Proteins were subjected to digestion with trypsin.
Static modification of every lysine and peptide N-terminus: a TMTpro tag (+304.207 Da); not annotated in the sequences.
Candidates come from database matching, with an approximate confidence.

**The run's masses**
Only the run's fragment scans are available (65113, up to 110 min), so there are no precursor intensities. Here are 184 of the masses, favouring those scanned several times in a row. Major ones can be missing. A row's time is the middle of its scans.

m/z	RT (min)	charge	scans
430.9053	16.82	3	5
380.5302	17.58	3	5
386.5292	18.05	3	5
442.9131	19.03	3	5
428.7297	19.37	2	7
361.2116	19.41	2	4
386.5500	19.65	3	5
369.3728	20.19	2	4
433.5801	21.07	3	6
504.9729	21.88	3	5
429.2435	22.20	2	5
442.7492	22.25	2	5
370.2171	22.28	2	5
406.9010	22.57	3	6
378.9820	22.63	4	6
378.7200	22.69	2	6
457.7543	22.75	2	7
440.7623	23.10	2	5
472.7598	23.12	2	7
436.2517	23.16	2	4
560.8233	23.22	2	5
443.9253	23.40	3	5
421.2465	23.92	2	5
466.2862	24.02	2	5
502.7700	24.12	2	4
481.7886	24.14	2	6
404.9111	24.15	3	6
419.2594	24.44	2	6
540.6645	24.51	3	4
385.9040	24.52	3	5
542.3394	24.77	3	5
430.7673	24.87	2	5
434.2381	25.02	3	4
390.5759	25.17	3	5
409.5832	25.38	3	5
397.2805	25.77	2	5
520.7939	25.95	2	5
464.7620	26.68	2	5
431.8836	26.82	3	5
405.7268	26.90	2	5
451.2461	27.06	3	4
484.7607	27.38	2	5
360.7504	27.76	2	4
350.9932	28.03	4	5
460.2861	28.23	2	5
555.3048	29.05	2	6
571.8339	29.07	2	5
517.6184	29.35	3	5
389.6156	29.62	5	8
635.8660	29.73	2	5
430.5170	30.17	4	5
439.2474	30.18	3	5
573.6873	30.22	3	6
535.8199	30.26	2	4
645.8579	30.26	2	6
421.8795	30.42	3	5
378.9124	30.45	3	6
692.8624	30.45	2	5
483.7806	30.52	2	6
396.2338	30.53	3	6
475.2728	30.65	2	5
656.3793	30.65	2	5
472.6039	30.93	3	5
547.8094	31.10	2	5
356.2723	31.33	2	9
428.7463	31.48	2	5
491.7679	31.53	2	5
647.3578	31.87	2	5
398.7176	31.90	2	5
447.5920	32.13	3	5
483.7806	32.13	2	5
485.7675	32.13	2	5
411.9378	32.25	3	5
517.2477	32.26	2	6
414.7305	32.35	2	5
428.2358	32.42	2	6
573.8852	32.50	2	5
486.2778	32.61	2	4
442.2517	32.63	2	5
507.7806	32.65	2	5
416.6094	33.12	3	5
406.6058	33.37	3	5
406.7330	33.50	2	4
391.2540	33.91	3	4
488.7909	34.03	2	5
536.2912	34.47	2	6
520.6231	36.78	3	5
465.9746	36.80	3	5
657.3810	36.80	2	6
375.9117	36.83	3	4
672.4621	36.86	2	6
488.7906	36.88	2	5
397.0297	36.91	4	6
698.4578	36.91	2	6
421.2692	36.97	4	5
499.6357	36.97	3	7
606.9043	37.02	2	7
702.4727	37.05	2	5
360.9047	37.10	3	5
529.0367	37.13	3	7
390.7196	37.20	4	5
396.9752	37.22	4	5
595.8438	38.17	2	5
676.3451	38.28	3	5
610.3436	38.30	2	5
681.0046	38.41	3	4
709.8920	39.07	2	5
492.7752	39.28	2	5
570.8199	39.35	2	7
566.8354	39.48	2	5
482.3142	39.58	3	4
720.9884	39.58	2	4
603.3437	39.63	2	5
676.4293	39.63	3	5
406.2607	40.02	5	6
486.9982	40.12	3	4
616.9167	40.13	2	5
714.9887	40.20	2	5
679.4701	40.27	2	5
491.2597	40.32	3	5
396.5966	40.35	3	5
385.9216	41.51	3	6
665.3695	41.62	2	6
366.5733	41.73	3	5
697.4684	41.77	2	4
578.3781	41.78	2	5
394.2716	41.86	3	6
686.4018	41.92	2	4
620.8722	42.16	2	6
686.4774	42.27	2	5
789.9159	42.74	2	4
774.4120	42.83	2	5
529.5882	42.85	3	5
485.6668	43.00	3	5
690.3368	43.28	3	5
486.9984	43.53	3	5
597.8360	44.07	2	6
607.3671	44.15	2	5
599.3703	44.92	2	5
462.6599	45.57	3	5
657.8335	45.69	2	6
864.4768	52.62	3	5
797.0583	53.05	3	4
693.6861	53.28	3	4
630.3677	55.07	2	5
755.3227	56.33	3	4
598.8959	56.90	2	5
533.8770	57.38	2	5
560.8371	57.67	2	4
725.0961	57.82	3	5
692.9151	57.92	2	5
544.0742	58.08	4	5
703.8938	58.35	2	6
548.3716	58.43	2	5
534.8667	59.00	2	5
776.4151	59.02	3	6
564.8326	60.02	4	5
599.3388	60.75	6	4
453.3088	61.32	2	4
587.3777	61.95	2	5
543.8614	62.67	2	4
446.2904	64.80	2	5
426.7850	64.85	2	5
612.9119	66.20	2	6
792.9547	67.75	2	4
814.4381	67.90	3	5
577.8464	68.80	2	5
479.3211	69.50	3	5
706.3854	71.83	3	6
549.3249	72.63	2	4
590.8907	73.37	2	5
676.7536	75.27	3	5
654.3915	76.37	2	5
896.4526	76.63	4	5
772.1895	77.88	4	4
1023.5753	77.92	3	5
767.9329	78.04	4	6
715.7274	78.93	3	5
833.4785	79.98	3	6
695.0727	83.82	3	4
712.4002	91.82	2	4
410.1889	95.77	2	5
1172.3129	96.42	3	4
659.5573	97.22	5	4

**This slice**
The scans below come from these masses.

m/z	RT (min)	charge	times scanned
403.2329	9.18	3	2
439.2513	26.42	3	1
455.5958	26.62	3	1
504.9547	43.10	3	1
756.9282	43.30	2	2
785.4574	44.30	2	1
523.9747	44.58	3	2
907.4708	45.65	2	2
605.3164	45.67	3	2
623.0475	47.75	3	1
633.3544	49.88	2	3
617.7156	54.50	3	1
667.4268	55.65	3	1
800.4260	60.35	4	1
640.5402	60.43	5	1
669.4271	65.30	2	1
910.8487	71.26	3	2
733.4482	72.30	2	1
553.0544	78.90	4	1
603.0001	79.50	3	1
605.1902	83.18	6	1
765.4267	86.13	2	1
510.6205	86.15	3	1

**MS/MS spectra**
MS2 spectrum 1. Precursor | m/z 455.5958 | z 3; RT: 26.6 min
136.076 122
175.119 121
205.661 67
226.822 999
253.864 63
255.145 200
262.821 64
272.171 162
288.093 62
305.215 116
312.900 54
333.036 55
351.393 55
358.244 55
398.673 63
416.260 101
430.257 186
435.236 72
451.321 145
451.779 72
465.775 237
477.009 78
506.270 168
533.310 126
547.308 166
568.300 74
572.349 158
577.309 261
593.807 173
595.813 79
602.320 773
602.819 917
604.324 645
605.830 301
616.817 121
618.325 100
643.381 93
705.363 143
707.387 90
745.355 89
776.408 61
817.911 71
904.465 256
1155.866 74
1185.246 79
Peak labels:
- 577.31: y5
- 904.47: y8
- 465.78: b6^2
- 255.15: y2-NH3
- 430.26: b5^2
- 506.27: y4
- 547.31: b7^2
- 272.17: y2
- 572.35: b2-NH3
- 705.36: y6
- 136.08: imm Y
- 175.12: y1
- 305.22: tag ion
- 643.38: b3-NH3
- 435.24: y3
- 776.41: y7
Proposed peptides:
1) RQAQAAYPR | 99%

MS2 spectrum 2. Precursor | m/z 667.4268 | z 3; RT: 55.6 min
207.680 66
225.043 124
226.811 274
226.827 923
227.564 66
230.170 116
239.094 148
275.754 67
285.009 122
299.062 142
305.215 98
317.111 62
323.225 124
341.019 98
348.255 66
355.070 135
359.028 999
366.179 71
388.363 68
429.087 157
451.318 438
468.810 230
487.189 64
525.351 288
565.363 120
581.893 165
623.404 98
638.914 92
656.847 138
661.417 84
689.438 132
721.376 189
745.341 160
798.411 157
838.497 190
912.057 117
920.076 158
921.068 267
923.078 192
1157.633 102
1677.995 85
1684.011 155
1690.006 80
Peak labels:
- 451.32: y1
- 525.35: b4^2
- 468.81: b3^2
- 838.50: y5
- 581.89: b5^2
- 689.44: b7^2
- 305.22: tag ion
- 623.40: y3
- 638.91: b6^2
- 661.42: prec-H2O^3
- 348.26: a1
Proposed peptides:
1) AKQLINTTAK | 99%

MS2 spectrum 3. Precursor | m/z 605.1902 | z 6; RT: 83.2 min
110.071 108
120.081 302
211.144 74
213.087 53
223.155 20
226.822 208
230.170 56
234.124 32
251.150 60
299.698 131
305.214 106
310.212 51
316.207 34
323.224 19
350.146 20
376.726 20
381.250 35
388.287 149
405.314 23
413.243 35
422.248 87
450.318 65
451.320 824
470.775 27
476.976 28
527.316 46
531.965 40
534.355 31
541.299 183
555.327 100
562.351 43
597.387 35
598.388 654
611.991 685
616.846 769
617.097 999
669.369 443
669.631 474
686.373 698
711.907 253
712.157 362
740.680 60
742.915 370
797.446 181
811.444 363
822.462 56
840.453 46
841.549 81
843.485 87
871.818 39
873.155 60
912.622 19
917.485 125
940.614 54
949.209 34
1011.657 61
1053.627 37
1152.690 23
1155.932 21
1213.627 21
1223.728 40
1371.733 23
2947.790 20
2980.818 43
Peak labels:
- 451.32: y1
- 686.37: b6^2
- 611.99: b10^3
- 598.39: y2
- 742.92: b7^2
- 811.44: b8^2
- 120.08: imm F
- 541.30: b8^3
- 299.70: y2^2
- 917.49: b10^2
- 110.07: imm H
- 305.21: tag ion
- 555.33: b4^2
- 843.49: PDPTK internal
- 841.55: PTKPL internal
- 211.14: PL internal
- 251.15: LH internal
- 940.61: PTKPLV internal
- 213.09: PD internal
- 310.21: PLV internal
- 562.35: EK internal
- 381.25: PLVA internal
- 534.36: TK internal
- 1371.73: b6
- 350.15: HPD internal
- 223.16: LH-CO internal
Proposed peptides:
1) NEEKFDLHPDPTKPLVALAFK | 90%

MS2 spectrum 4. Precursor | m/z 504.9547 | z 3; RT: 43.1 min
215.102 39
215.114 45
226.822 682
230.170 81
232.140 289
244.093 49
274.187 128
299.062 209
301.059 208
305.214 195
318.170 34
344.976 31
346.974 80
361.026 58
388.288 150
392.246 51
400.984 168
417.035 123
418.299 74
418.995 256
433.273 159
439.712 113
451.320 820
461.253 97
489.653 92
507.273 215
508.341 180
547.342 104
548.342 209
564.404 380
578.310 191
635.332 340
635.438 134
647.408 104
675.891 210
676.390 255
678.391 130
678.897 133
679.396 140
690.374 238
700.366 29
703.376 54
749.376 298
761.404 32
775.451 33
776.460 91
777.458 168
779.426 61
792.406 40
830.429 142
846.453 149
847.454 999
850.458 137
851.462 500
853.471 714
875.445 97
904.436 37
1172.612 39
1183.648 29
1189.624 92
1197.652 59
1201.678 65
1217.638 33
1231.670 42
Peak labels:
- 451.32: y1
- 564.40: y2
- 635.33: b4
- 749.38: b5
- 507.27: b2
- 305.21: tag ion
- 578.31: b3
- 635.44: y3
- 392.25: b1
- 244.09: DAG internal
Proposed peptides:
1) SDAGNEALK | 99%

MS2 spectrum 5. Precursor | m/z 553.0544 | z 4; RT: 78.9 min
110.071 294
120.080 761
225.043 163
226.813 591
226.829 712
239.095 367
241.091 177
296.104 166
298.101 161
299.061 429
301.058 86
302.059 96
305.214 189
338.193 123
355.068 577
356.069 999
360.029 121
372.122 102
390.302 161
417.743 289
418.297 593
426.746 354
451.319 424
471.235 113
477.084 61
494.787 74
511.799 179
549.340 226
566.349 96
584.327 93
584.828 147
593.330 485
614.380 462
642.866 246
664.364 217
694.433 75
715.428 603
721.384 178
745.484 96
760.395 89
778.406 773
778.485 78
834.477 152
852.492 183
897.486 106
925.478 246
Peak labels:
- 778.41: b5
- 120.08: imm F
- 715.43: y3
- 418.30: b1
- 593.33: y7^2
- 614.38: y2
- 451.32: y1
- 426.75: y4^2
- 110.07: imm H
- 417.74: y4-H2O^2
- 925.48: b6
- 642.87: y8^2
- 549.34: b2
- 664.36: b3
- 305.21: tag ion
- 852.49: y4
- 511.80: y6^2
- 721.38: b4
- 390.30: a1
- 834.48: y4-H2O
- 471.24: YGIH internal
- 584.33: y7-H2O^2
- 760.40: b5-H2O
Proposed peptides:
1) LMDGGFVYGIHTYK | 99%

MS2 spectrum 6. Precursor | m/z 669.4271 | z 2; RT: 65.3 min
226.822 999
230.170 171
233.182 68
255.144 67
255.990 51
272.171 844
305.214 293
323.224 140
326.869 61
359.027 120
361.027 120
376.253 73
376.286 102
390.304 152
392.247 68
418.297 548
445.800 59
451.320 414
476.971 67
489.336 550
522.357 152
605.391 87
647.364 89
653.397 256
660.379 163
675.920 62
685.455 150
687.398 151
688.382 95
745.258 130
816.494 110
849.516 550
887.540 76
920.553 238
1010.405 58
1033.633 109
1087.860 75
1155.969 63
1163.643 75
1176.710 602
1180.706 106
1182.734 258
Peak labels:
- 489.34: b2
- 849.52: y5
- 418.30: b1
- 451.32: y1
- 305.21: tag ion
- 653.40: y3
- 920.55: y6
- 522.36: y2
- 390.30: a1
- 685.46: b4
- 816.49: b5
- 887.54: b6
Proposed peptides:
1) LAPVMAK | 95%

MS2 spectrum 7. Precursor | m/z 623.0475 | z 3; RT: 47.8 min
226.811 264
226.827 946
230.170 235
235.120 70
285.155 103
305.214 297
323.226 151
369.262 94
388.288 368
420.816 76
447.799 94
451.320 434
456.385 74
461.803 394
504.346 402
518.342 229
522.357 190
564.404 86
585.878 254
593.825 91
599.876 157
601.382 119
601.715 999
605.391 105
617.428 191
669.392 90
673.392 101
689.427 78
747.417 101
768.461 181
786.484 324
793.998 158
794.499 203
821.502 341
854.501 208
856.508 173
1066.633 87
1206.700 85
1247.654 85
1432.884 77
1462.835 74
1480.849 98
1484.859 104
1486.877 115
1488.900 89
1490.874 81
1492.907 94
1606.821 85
Peak labels:
- 601.72: prec-CH4SO^3
- 451.32: y1
- 504.35: y2-H2O
- 461.80: b3^2
- 305.21: tag ion
- 518.34: b4^2
- 522.36: y2
- 768.46: y4-CH4SO
- 599.88: b5^2
- 605.39: y3-CH4SO
- 673.39: b6^2
- 369.26: b1^2
- 669.39: y3
Proposed peptides:
1) KGQIYM(ox)AK | 99%

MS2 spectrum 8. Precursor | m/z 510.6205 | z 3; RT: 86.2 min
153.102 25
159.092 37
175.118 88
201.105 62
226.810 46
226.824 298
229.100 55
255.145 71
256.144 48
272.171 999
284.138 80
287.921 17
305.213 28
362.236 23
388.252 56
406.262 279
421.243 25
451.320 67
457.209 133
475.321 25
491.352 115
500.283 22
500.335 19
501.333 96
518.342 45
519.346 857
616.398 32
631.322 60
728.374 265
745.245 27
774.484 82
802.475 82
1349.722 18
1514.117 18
Peak labels:
- 272.17: y2
- 519.35: b2
- 406.26: b1
- 728.37: y6
- 457.21: PMLD internal
- 491.35: a2
- 501.33: b2-H2O
- 175.12: y1
- 774.48: a4
- 802.48: b4
- 284.14: PW internal
- 255.15: y2-NH3
- 201.11: PM-CO internal
- 631.32: y5
- 229.10: PM internal
- 256.14: PW-CO internal
- 159.09: imm W
- 616.40: b3
- 305.21: tag ion
- 500.28: y4
Proposed peptides:
1) TLPWPMLDPR | 99%

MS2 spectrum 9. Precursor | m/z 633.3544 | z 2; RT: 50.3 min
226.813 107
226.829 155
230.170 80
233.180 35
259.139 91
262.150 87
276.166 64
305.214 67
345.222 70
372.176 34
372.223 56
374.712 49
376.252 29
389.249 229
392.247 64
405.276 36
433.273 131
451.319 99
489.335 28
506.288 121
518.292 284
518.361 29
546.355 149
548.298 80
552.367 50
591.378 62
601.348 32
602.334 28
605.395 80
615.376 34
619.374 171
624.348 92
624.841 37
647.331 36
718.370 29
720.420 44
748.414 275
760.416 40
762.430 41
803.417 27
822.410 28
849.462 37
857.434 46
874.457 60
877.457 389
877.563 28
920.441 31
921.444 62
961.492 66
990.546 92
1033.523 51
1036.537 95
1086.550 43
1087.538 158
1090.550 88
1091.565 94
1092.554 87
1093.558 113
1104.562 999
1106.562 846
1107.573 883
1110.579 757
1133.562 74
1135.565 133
Peak labels:
- 877.46: b5
- 518.29: y4
- 748.41: b4
- 389.25: y3
- 619.37: b3
- 506.29: b2
- 990.55: b6
- 624.35: prec-H2O^2
- 259.14: y2-NH3
- 305.21: tag ion
- 276.17: y2
- 392.25: b1
- 591.38: a3
- 874.46: y7
- 372.22: y3-NH3
- 857.43: y7-NH3
- 720.42: a4
- 760.42: y6
- 849.46: a5
- 624.84: prec-NH3^2
- 647.33: y5
- 372.18: LEE internal
Proposed peptides:
1) SNLEELTR | 80%
2) SNIEELTR | 20%
Mass alone cannot separate the I and L versions.

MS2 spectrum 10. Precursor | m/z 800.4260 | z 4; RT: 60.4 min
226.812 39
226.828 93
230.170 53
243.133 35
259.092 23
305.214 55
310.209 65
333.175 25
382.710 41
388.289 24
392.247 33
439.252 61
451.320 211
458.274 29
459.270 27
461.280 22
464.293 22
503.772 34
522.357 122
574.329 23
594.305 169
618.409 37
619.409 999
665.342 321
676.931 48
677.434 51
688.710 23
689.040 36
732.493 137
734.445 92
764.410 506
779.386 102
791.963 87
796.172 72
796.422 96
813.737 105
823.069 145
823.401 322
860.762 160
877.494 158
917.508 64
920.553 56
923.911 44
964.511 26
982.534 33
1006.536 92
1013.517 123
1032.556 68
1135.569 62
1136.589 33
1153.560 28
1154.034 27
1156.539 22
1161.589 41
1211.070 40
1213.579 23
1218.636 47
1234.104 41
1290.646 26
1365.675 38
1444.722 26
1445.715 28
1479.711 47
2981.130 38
Peak labels:
- 619.41: y3
- 764.41: b5
- 823.40: b17^3 M+1
- 665.34: b4
- 451.32: y1
- 594.31: b3
- 860.76: b18^3
- 877.49: b6
- 823.07: b17^3
- 732.49: y4
- 522.36: y2
- 779.39: b16^3
- 796.42: prec-NH3^4 M+1
- 734.45: y8^2
- 1006.54: b7
- 791.96: y9^2
- 796.17: prec-NH3^4
- 1032.56: y13^2
- 310.21: y3^2
- 917.51: y11^2
- 1135.57: b8
- 920.55: y6
- 305.21: tag ion
- 677.43: y7^2 M+1
- 676.93: y7^2
- 1479.71: b11
- 923.91: b14^2
- 1234.10: b17^2
- 1161.59: y15^2
- 1365.68: b10
- 689.04: y13^3 M+1
- 243.13: IE internal
- 392.25: b1
- 1290.65: b18^2
- 259.09: EE internal
- 688.71: y13^3
Proposed peptides:
1) SSDAVIEETENHDDKGMIPAK | 99%

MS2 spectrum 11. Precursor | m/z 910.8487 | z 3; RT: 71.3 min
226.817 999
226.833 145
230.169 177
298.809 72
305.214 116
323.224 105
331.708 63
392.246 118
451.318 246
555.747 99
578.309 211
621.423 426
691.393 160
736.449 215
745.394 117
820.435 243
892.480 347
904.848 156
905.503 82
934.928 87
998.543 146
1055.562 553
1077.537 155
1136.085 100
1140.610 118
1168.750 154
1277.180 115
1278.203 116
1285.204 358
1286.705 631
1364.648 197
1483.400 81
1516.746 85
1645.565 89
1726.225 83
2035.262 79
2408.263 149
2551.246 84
Peak labels:
- 1055.56: b14^2
- 621.42: y3
- 451.32: y1
- 820.44: b5
- 736.45: y4
- 578.31: b3
- 1364.65: b10
- 691.39: b4
- 904.85: prec-H2O^3
- 1077.54: b7
- 1168.75: y5
- 1140.61: b16^2
- 392.25: b1
- 305.21: tag ion
Proposed peptides:
1) SGEIEQESAEVVKDGLK | 99%

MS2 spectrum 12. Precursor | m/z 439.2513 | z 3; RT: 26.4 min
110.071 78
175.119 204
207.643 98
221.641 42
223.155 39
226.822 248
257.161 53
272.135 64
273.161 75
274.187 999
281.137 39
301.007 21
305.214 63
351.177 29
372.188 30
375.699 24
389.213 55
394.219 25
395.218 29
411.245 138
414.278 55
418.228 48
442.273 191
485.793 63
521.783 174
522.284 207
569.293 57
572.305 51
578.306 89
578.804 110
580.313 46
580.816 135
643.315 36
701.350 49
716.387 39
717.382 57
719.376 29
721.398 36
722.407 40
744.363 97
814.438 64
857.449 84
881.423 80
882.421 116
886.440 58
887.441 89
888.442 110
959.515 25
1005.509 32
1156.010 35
Peak labels:
- 274.19: y2
- 522.28: b6^2 M+1
- 175.12: y1
- 442.27: b1
- 521.78: b6^2
- 744.36: y6-NH3
- 857.45: y7-NH3
- 110.07: imm H
- 273.16: y4^2
- 272.14: DR internal
- 305.21: tag ion
- 389.21: y3
- 414.28: a1
- 257.16: y2-NH3
- 221.64: b1^2
- 643.32: y5-NH3
- 372.19: y3-NH3
Proposed peptides:
1) HITDRDVR | 98%

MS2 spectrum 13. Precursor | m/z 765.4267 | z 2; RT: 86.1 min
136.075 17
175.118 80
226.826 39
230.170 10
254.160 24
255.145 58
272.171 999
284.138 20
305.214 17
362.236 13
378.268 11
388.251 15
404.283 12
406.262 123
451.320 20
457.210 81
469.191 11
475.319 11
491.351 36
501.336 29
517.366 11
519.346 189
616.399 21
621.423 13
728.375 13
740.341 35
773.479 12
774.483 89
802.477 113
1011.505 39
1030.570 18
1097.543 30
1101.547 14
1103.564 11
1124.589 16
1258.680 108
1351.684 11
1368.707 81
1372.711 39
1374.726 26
The same neutral mass as scan 8, at another charge and at about the same time. Shared peaks include that scan's b1, b2, b3, b4, y1, y2 and y6.
Peak labels:
- 272.17: y2
- 519.35: b2
- 406.26: b1
- 802.48: b4
- 1258.68: b8
- 774.48: a4
- 457.21: PMLD internal
- 175.12: y1
- 255.15: y2-NH3
- 1011.51: y8
- 491.35: a2
- 740.34: PWPMLD internal
- 501.34: b2-H2O
- 254.16: y2-H2O
- 616.40: b3
- 284.14: PW internal
- 1030.57: b6
- 305.21: tag ion
- 1124.59: y9
- 728.38: y6
- 378.27: a1
Proposed peptides:
1) TLPWPMLDPR | 99%

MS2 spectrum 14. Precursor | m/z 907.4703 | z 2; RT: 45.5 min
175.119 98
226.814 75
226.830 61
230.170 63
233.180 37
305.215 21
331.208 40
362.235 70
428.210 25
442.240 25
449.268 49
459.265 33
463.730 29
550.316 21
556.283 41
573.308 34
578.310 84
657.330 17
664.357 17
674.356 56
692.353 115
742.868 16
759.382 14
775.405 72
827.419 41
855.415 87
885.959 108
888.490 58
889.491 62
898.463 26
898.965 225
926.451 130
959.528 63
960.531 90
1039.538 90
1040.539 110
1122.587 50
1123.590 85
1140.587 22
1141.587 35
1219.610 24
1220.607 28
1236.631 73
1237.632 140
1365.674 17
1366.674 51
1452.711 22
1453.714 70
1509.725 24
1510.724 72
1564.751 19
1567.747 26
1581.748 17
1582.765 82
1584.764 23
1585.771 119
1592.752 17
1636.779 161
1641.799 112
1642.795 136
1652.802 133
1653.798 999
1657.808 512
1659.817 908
Peak labels:
- 898.97: prec-NH3^2
- 926.45: b6
- 692.35: b4
- 1040.54: b7 M+1
- 175.12: y1
- 1039.54: b7
- 855.42: b5
- 578.31: b3
- 1236.63: y11
- 775.41: y7
- 362.24: b1
- 959.53: y9
- 889.49: y8 M+1
- 888.49: y8
- 674.36: y6
- 1122.59: y10
- 449.27: b2
- 556.28: y5-NH3
- 827.42: a5
- 331.21: y3
- 573.31: y5
- 459.27: y4
- 1220.61: y11-NH3 M+1
- 898.46: prec-H2O^2
- 442.24: y4-NH3
- 1219.61: y11-NH3
- 1452.71: y13
- 1140.59: b8
- 305.22: tag ion
- 550.32: a3
- 657.33: y6-NH3
- 664.36: a4
- 1365.67: y12
Proposed peptides:
1) GSENYALTTNQGVR | 99%

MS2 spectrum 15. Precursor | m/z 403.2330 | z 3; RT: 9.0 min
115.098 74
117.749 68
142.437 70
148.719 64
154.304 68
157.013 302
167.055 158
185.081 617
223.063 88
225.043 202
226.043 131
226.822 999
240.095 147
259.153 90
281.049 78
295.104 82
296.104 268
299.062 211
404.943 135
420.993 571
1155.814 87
Peak labels: no ion series assigned
Proposed peptides: not identified

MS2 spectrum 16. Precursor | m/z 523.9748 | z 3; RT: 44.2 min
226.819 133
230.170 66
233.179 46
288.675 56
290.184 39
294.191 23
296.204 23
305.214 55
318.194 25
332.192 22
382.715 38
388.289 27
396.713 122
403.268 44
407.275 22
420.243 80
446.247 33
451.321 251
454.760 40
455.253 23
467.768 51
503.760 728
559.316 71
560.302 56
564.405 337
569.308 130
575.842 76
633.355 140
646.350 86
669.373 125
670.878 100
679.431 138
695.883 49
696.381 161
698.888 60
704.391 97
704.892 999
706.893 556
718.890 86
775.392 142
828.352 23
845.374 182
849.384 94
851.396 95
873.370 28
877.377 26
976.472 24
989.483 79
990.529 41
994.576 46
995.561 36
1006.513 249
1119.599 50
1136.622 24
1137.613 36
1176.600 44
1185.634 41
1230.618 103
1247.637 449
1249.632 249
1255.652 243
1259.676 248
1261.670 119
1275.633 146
Peak labels:
- 503.76: b6^2
- 564.41: y2
- 451.32: y1
- 1006.51: b6
- 775.39: b4-NH3
- 679.43: y3
- 396.71: b4^2
- 646.35: b3-NH3
- 420.24: b1
- 989.48: b6-NH3
- 575.84: y7^2
- 559.32: b2-NH3
- 560.30: b7^2
- 288.68: b2^2
- 305.21: tag ion
- 1119.60: b7
- 994.58: y6
- 446.25: b5^2
- 332.19: b3^2
Proposed peptides:
1) DRSEVDLK | 99%

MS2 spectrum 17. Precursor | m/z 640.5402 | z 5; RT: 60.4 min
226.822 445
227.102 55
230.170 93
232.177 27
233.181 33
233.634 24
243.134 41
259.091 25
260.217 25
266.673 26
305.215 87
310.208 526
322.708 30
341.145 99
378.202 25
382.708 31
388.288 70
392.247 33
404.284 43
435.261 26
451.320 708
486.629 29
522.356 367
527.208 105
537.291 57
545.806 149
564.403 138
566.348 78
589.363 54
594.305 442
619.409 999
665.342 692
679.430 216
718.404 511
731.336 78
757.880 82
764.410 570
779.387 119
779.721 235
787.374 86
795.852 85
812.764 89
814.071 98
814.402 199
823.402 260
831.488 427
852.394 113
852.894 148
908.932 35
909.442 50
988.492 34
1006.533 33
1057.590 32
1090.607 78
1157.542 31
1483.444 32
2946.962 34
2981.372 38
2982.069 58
The same neutral mass as scan 10, in a different charge state and at about the same time. Recurring here: scan 10's b4, b5, b7, b16^3, y1, y2, y3 and y3^2.
Peak labels:
- 619.41: y3
- 451.32: y1
- 665.34: b4
- 764.41: b5
- 310.21: y3^2
- 594.31: b3
- 522.36: y2
- 779.72: b16^3 M+1
- 779.39: b16^3
- 305.22: tag ion
- 243.13: IE internal
- 1006.53: b7
- 392.25: b1
- 259.09: EE internal
Proposed peptides:
1) SSDAVIEETENHDDKGMIPAK | 90%
Likely interfering peptide: VQGEIPENADLK, 3+, precursor 641.03. Ions: y2 564.40, b3 589.36, y3 679.43, b4 718.40, b5 831.49, b7 1057.59, y7 1090.61

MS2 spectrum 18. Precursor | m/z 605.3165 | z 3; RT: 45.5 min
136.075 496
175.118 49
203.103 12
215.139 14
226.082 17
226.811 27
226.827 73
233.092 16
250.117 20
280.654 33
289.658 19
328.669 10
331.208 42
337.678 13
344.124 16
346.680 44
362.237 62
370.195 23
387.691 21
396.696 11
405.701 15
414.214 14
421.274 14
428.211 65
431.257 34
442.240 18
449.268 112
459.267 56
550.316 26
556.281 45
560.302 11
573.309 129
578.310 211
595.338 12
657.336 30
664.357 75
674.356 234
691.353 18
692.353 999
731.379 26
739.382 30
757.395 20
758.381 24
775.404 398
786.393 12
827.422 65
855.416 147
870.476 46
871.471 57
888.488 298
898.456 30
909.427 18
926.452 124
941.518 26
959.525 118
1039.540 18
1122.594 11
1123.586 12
The same neutral mass as scan 14, at another charge and at about the same time. The peaks in common include scan 14's y3, y4, y5, y6, y7, y8, y9 and y10.
Peak labels:
- 692.35: b4
- 136.08: imm Y
- 775.40: y7
- 888.49: y8
- 674.36: y6
- 578.31: b3
- 855.42: b5
- 573.31: y5
- 926.45: b6
- 959.53: y9
- 449.27: b2
- 664.36: a4
- 827.42: a5
- 362.24: b1
- 459.27: y4
- 175.12: y1
- 870.48: y8-H2O
- 556.28: y5-NH3
- 331.21: y3
- 431.26: b2-H2O
- 898.46: a6
- 657.34: y6-NH3
- 550.32: a3
- 941.52: y9-H2O
- 758.38: y7-NH3
- 757.40: y7-H2O
- 1039.54: b7
- 909.43: b6-NH3
- 442.24: y4-NH3
- 421.27: a2
- 215.14: LT internal
- 203.10: TT internal
- 560.30: b3-H2O
- 1122.59: y10
Proposed peptides:
1) GSENYALTTNQGVR | 99%

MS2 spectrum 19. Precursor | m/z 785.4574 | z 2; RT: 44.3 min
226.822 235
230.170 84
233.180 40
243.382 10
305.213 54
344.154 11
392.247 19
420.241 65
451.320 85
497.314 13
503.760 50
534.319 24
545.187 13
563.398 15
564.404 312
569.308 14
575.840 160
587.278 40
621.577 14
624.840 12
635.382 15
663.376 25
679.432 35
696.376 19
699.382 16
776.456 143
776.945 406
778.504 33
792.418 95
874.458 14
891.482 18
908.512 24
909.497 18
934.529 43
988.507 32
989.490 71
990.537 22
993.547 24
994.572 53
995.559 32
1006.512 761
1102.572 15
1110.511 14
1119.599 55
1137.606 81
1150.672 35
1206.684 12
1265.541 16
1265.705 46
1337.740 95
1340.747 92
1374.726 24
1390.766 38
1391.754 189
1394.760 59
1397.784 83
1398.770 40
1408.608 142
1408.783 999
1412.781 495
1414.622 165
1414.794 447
Same neutral mass as scan 16, at another charge and at about the same time. Shared peaks include that scan's b6, b6^2, b7, y1, y2, y3, y6 and y7^2.
Peak labels:
- 1006.51: b6
- 776.95: prec-NH3^2
- 564.40: y2
- 575.84: y7^2
- 776.46: prec-H2O^2
- 792.42: b4
- 451.32: y1
- 989.49: b6-NH3
- 420.24: b1
- 1119.60: b7
- 305.21: tag ion
- 994.57: y6
- 503.76: b6^2
- 1150.67: y7
- 679.43: y3
- 778.50: y4
- 988.51: b6-H2O
- 663.38: b3
- 392.25: a1
- 891.48: b5
- 635.38: a3
- 1102.57: b7-NH3
- 874.46: b5-NH3
Proposed peptides:
1) DRSEVDLK | 99%

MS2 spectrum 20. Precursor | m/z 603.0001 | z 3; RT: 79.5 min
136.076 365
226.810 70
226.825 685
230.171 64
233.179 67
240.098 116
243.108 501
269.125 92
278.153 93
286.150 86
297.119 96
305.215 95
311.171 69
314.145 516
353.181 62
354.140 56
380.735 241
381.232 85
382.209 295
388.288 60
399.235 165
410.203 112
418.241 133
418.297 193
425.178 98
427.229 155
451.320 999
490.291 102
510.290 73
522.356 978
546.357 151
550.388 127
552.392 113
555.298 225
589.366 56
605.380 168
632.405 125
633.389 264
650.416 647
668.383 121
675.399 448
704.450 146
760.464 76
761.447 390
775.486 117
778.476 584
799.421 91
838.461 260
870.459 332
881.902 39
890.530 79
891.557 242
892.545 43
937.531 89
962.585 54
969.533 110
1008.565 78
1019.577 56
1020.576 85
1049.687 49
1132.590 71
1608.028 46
Peak labels:
- 675.40: b3
- 136.08: imm Y
- 870.46: y8
- 838.46: b4
- 555.30: y5
- 418.30: b1
- 546.36: b2
- 418.24: y4
- 668.38: y6
- 969.53: y9
- 305.22: tag ion
- 278.15: y5^2
- 799.42: y7
- 937.53: b5
- 1008.57: b6
- 1132.59: y10
Proposed peptides:
1) LQEYVAMLHTAAR | 99%

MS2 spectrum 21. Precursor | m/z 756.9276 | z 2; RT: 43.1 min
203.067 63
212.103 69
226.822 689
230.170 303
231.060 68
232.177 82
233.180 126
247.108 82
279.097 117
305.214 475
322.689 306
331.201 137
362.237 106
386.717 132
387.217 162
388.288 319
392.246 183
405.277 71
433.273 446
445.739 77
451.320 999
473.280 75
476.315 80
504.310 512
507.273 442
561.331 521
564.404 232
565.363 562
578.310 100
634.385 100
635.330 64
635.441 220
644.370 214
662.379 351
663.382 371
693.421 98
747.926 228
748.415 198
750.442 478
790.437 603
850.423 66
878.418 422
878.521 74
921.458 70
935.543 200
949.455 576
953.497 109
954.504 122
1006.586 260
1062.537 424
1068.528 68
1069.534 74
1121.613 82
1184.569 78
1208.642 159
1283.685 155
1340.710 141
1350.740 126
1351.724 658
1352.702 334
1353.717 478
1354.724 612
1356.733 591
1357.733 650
The same neutral mass as scan 4, in a different charge state and at about the same time. Shared peaks include scan 4's b1, b2, b3, b4, y1, y2 and y3.
Peak labels:
- 451.32: y1
- 949.46: b7
- 305.21: tag ion
- 507.27: b2
- 1062.54: b8
- 878.42: b6
- 1006.59: y7
- 564.40: y2
- 747.93: prec-H2O^2
- 635.44: y3
- 935.54: y6
- 748.42: prec-NH3^2
- 392.25: b1
- 578.31: b3
- 1121.61: y8
- 878.52: y5
- 921.46: a7
- 850.42: a6
- 635.33: b4
Proposed peptides:
1) SDAGNEALK | 99%
Likely interfering peptide: GAAGTQYDDSNMGQNK, 3+, precursor 755.71. Ions: b2 433.27, b3 504.31, b4 561.33, y2 565.36, b5 662.38, y3 693.42, y4 750.44, b6 790.44, b7 953.50, b8 1068.53

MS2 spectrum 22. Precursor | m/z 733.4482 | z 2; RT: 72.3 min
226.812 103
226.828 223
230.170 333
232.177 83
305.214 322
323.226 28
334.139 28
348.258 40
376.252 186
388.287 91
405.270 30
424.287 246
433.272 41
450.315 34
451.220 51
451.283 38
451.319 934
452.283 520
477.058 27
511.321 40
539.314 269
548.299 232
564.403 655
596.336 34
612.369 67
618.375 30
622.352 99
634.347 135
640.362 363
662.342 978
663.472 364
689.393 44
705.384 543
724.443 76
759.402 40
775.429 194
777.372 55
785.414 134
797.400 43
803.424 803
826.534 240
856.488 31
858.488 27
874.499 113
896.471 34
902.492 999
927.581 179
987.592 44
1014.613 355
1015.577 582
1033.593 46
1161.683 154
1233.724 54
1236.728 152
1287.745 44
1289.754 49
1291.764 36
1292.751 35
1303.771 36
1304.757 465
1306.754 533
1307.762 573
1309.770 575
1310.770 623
Peak labels:
- 902.49: b5
- 451.32: y1
- 803.42: b4
- 564.40: y2
- 1015.58: b6
- 452.28: b1
- 663.47: y3
- 640.36: b3
- 1014.61: y6
- 305.21: tag ion
- 539.31: b2
- 424.29: a1
- 826.53: y4
- 775.43: a4
- 927.58: y5
- 785.41: b4-H2O
- 874.50: a5
- 622.35: b3-H2O
- 724.44: prec-H2O^2
- 612.37: a3
- 451.22: STYV internal
- 511.32: a2
Proposed peptides:
1) FSTYVIK | 99%

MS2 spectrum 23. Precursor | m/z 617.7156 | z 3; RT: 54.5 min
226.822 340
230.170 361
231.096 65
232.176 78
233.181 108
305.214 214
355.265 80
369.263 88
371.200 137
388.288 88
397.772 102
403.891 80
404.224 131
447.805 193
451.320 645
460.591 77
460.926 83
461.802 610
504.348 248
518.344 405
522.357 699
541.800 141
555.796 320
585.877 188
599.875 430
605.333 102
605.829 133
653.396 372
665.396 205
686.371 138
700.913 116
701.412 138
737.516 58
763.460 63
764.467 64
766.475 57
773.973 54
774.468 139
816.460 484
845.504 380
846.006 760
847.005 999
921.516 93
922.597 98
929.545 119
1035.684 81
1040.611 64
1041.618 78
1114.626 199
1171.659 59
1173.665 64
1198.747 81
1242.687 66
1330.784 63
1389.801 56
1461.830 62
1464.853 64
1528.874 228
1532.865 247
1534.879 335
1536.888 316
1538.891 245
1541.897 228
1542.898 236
Compared with scan 7, this peptide measures about 16.00 Da lighter. The peaks in common include scan 7's b1^2, b3^2, b4^2, b5^2, y1 and y2. Moved by the same mass, divided by the ion's charge: scan 7's b6^2 to 665.40, y3 to 653.40.
Peak labels:
- 522.36: y2
- 451.32: y1
- 461.80: b3^2
- 816.46: y4
- 599.88: b5^2
- 518.34: b4^2
- 653.40: y3
- 504.35: y2-H2O
- 305.21: tag ion
- 665.40: b6^2
- 1114.63: y7
- 701.41: b7^2 M+1
- 929.55: y5
- 700.91: b7^2
- 397.77: b2^2
- 922.60: b3
- 369.26: b1^2
- 1198.75: b5
- 1035.68: b4
- 737.52: b1
Proposed peptides:
1) KGQIYMAK | 99%

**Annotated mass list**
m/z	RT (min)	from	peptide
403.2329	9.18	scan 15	unlabelled
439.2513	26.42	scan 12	HITDRDVR
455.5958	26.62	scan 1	RQAQAAYPR
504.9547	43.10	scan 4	SDAGNEALK
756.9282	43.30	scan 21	SDAGNEALK
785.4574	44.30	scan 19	DRSEVDLK
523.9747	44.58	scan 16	DRSEVDLK
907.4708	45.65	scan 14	GSENYALTTNQGVR
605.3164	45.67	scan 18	GSENYALTTNQGVR
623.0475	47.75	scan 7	KGQIYM(ox)AK
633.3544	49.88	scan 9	SNLEELTR (I or L uncertain)
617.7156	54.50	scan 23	KGQIYMAK
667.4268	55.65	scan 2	AKQLINTTAK
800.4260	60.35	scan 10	SSDAVIEETENHDDKGMIPAK
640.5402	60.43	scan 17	SSDAVIEETENHDDKGMIPAK
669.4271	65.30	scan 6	LAPVMAK
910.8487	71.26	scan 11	SGEIEQESAEVVKDGLK
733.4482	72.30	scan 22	FSTYVIK
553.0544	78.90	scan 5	LMDGGFVYGIHTYK
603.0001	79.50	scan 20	LQEYVAMLHTAAR
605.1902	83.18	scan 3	NEEKFDLHPDPTKPLVALAFK
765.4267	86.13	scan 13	TLPWPMLDPR
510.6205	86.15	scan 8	TLPWPMLDPR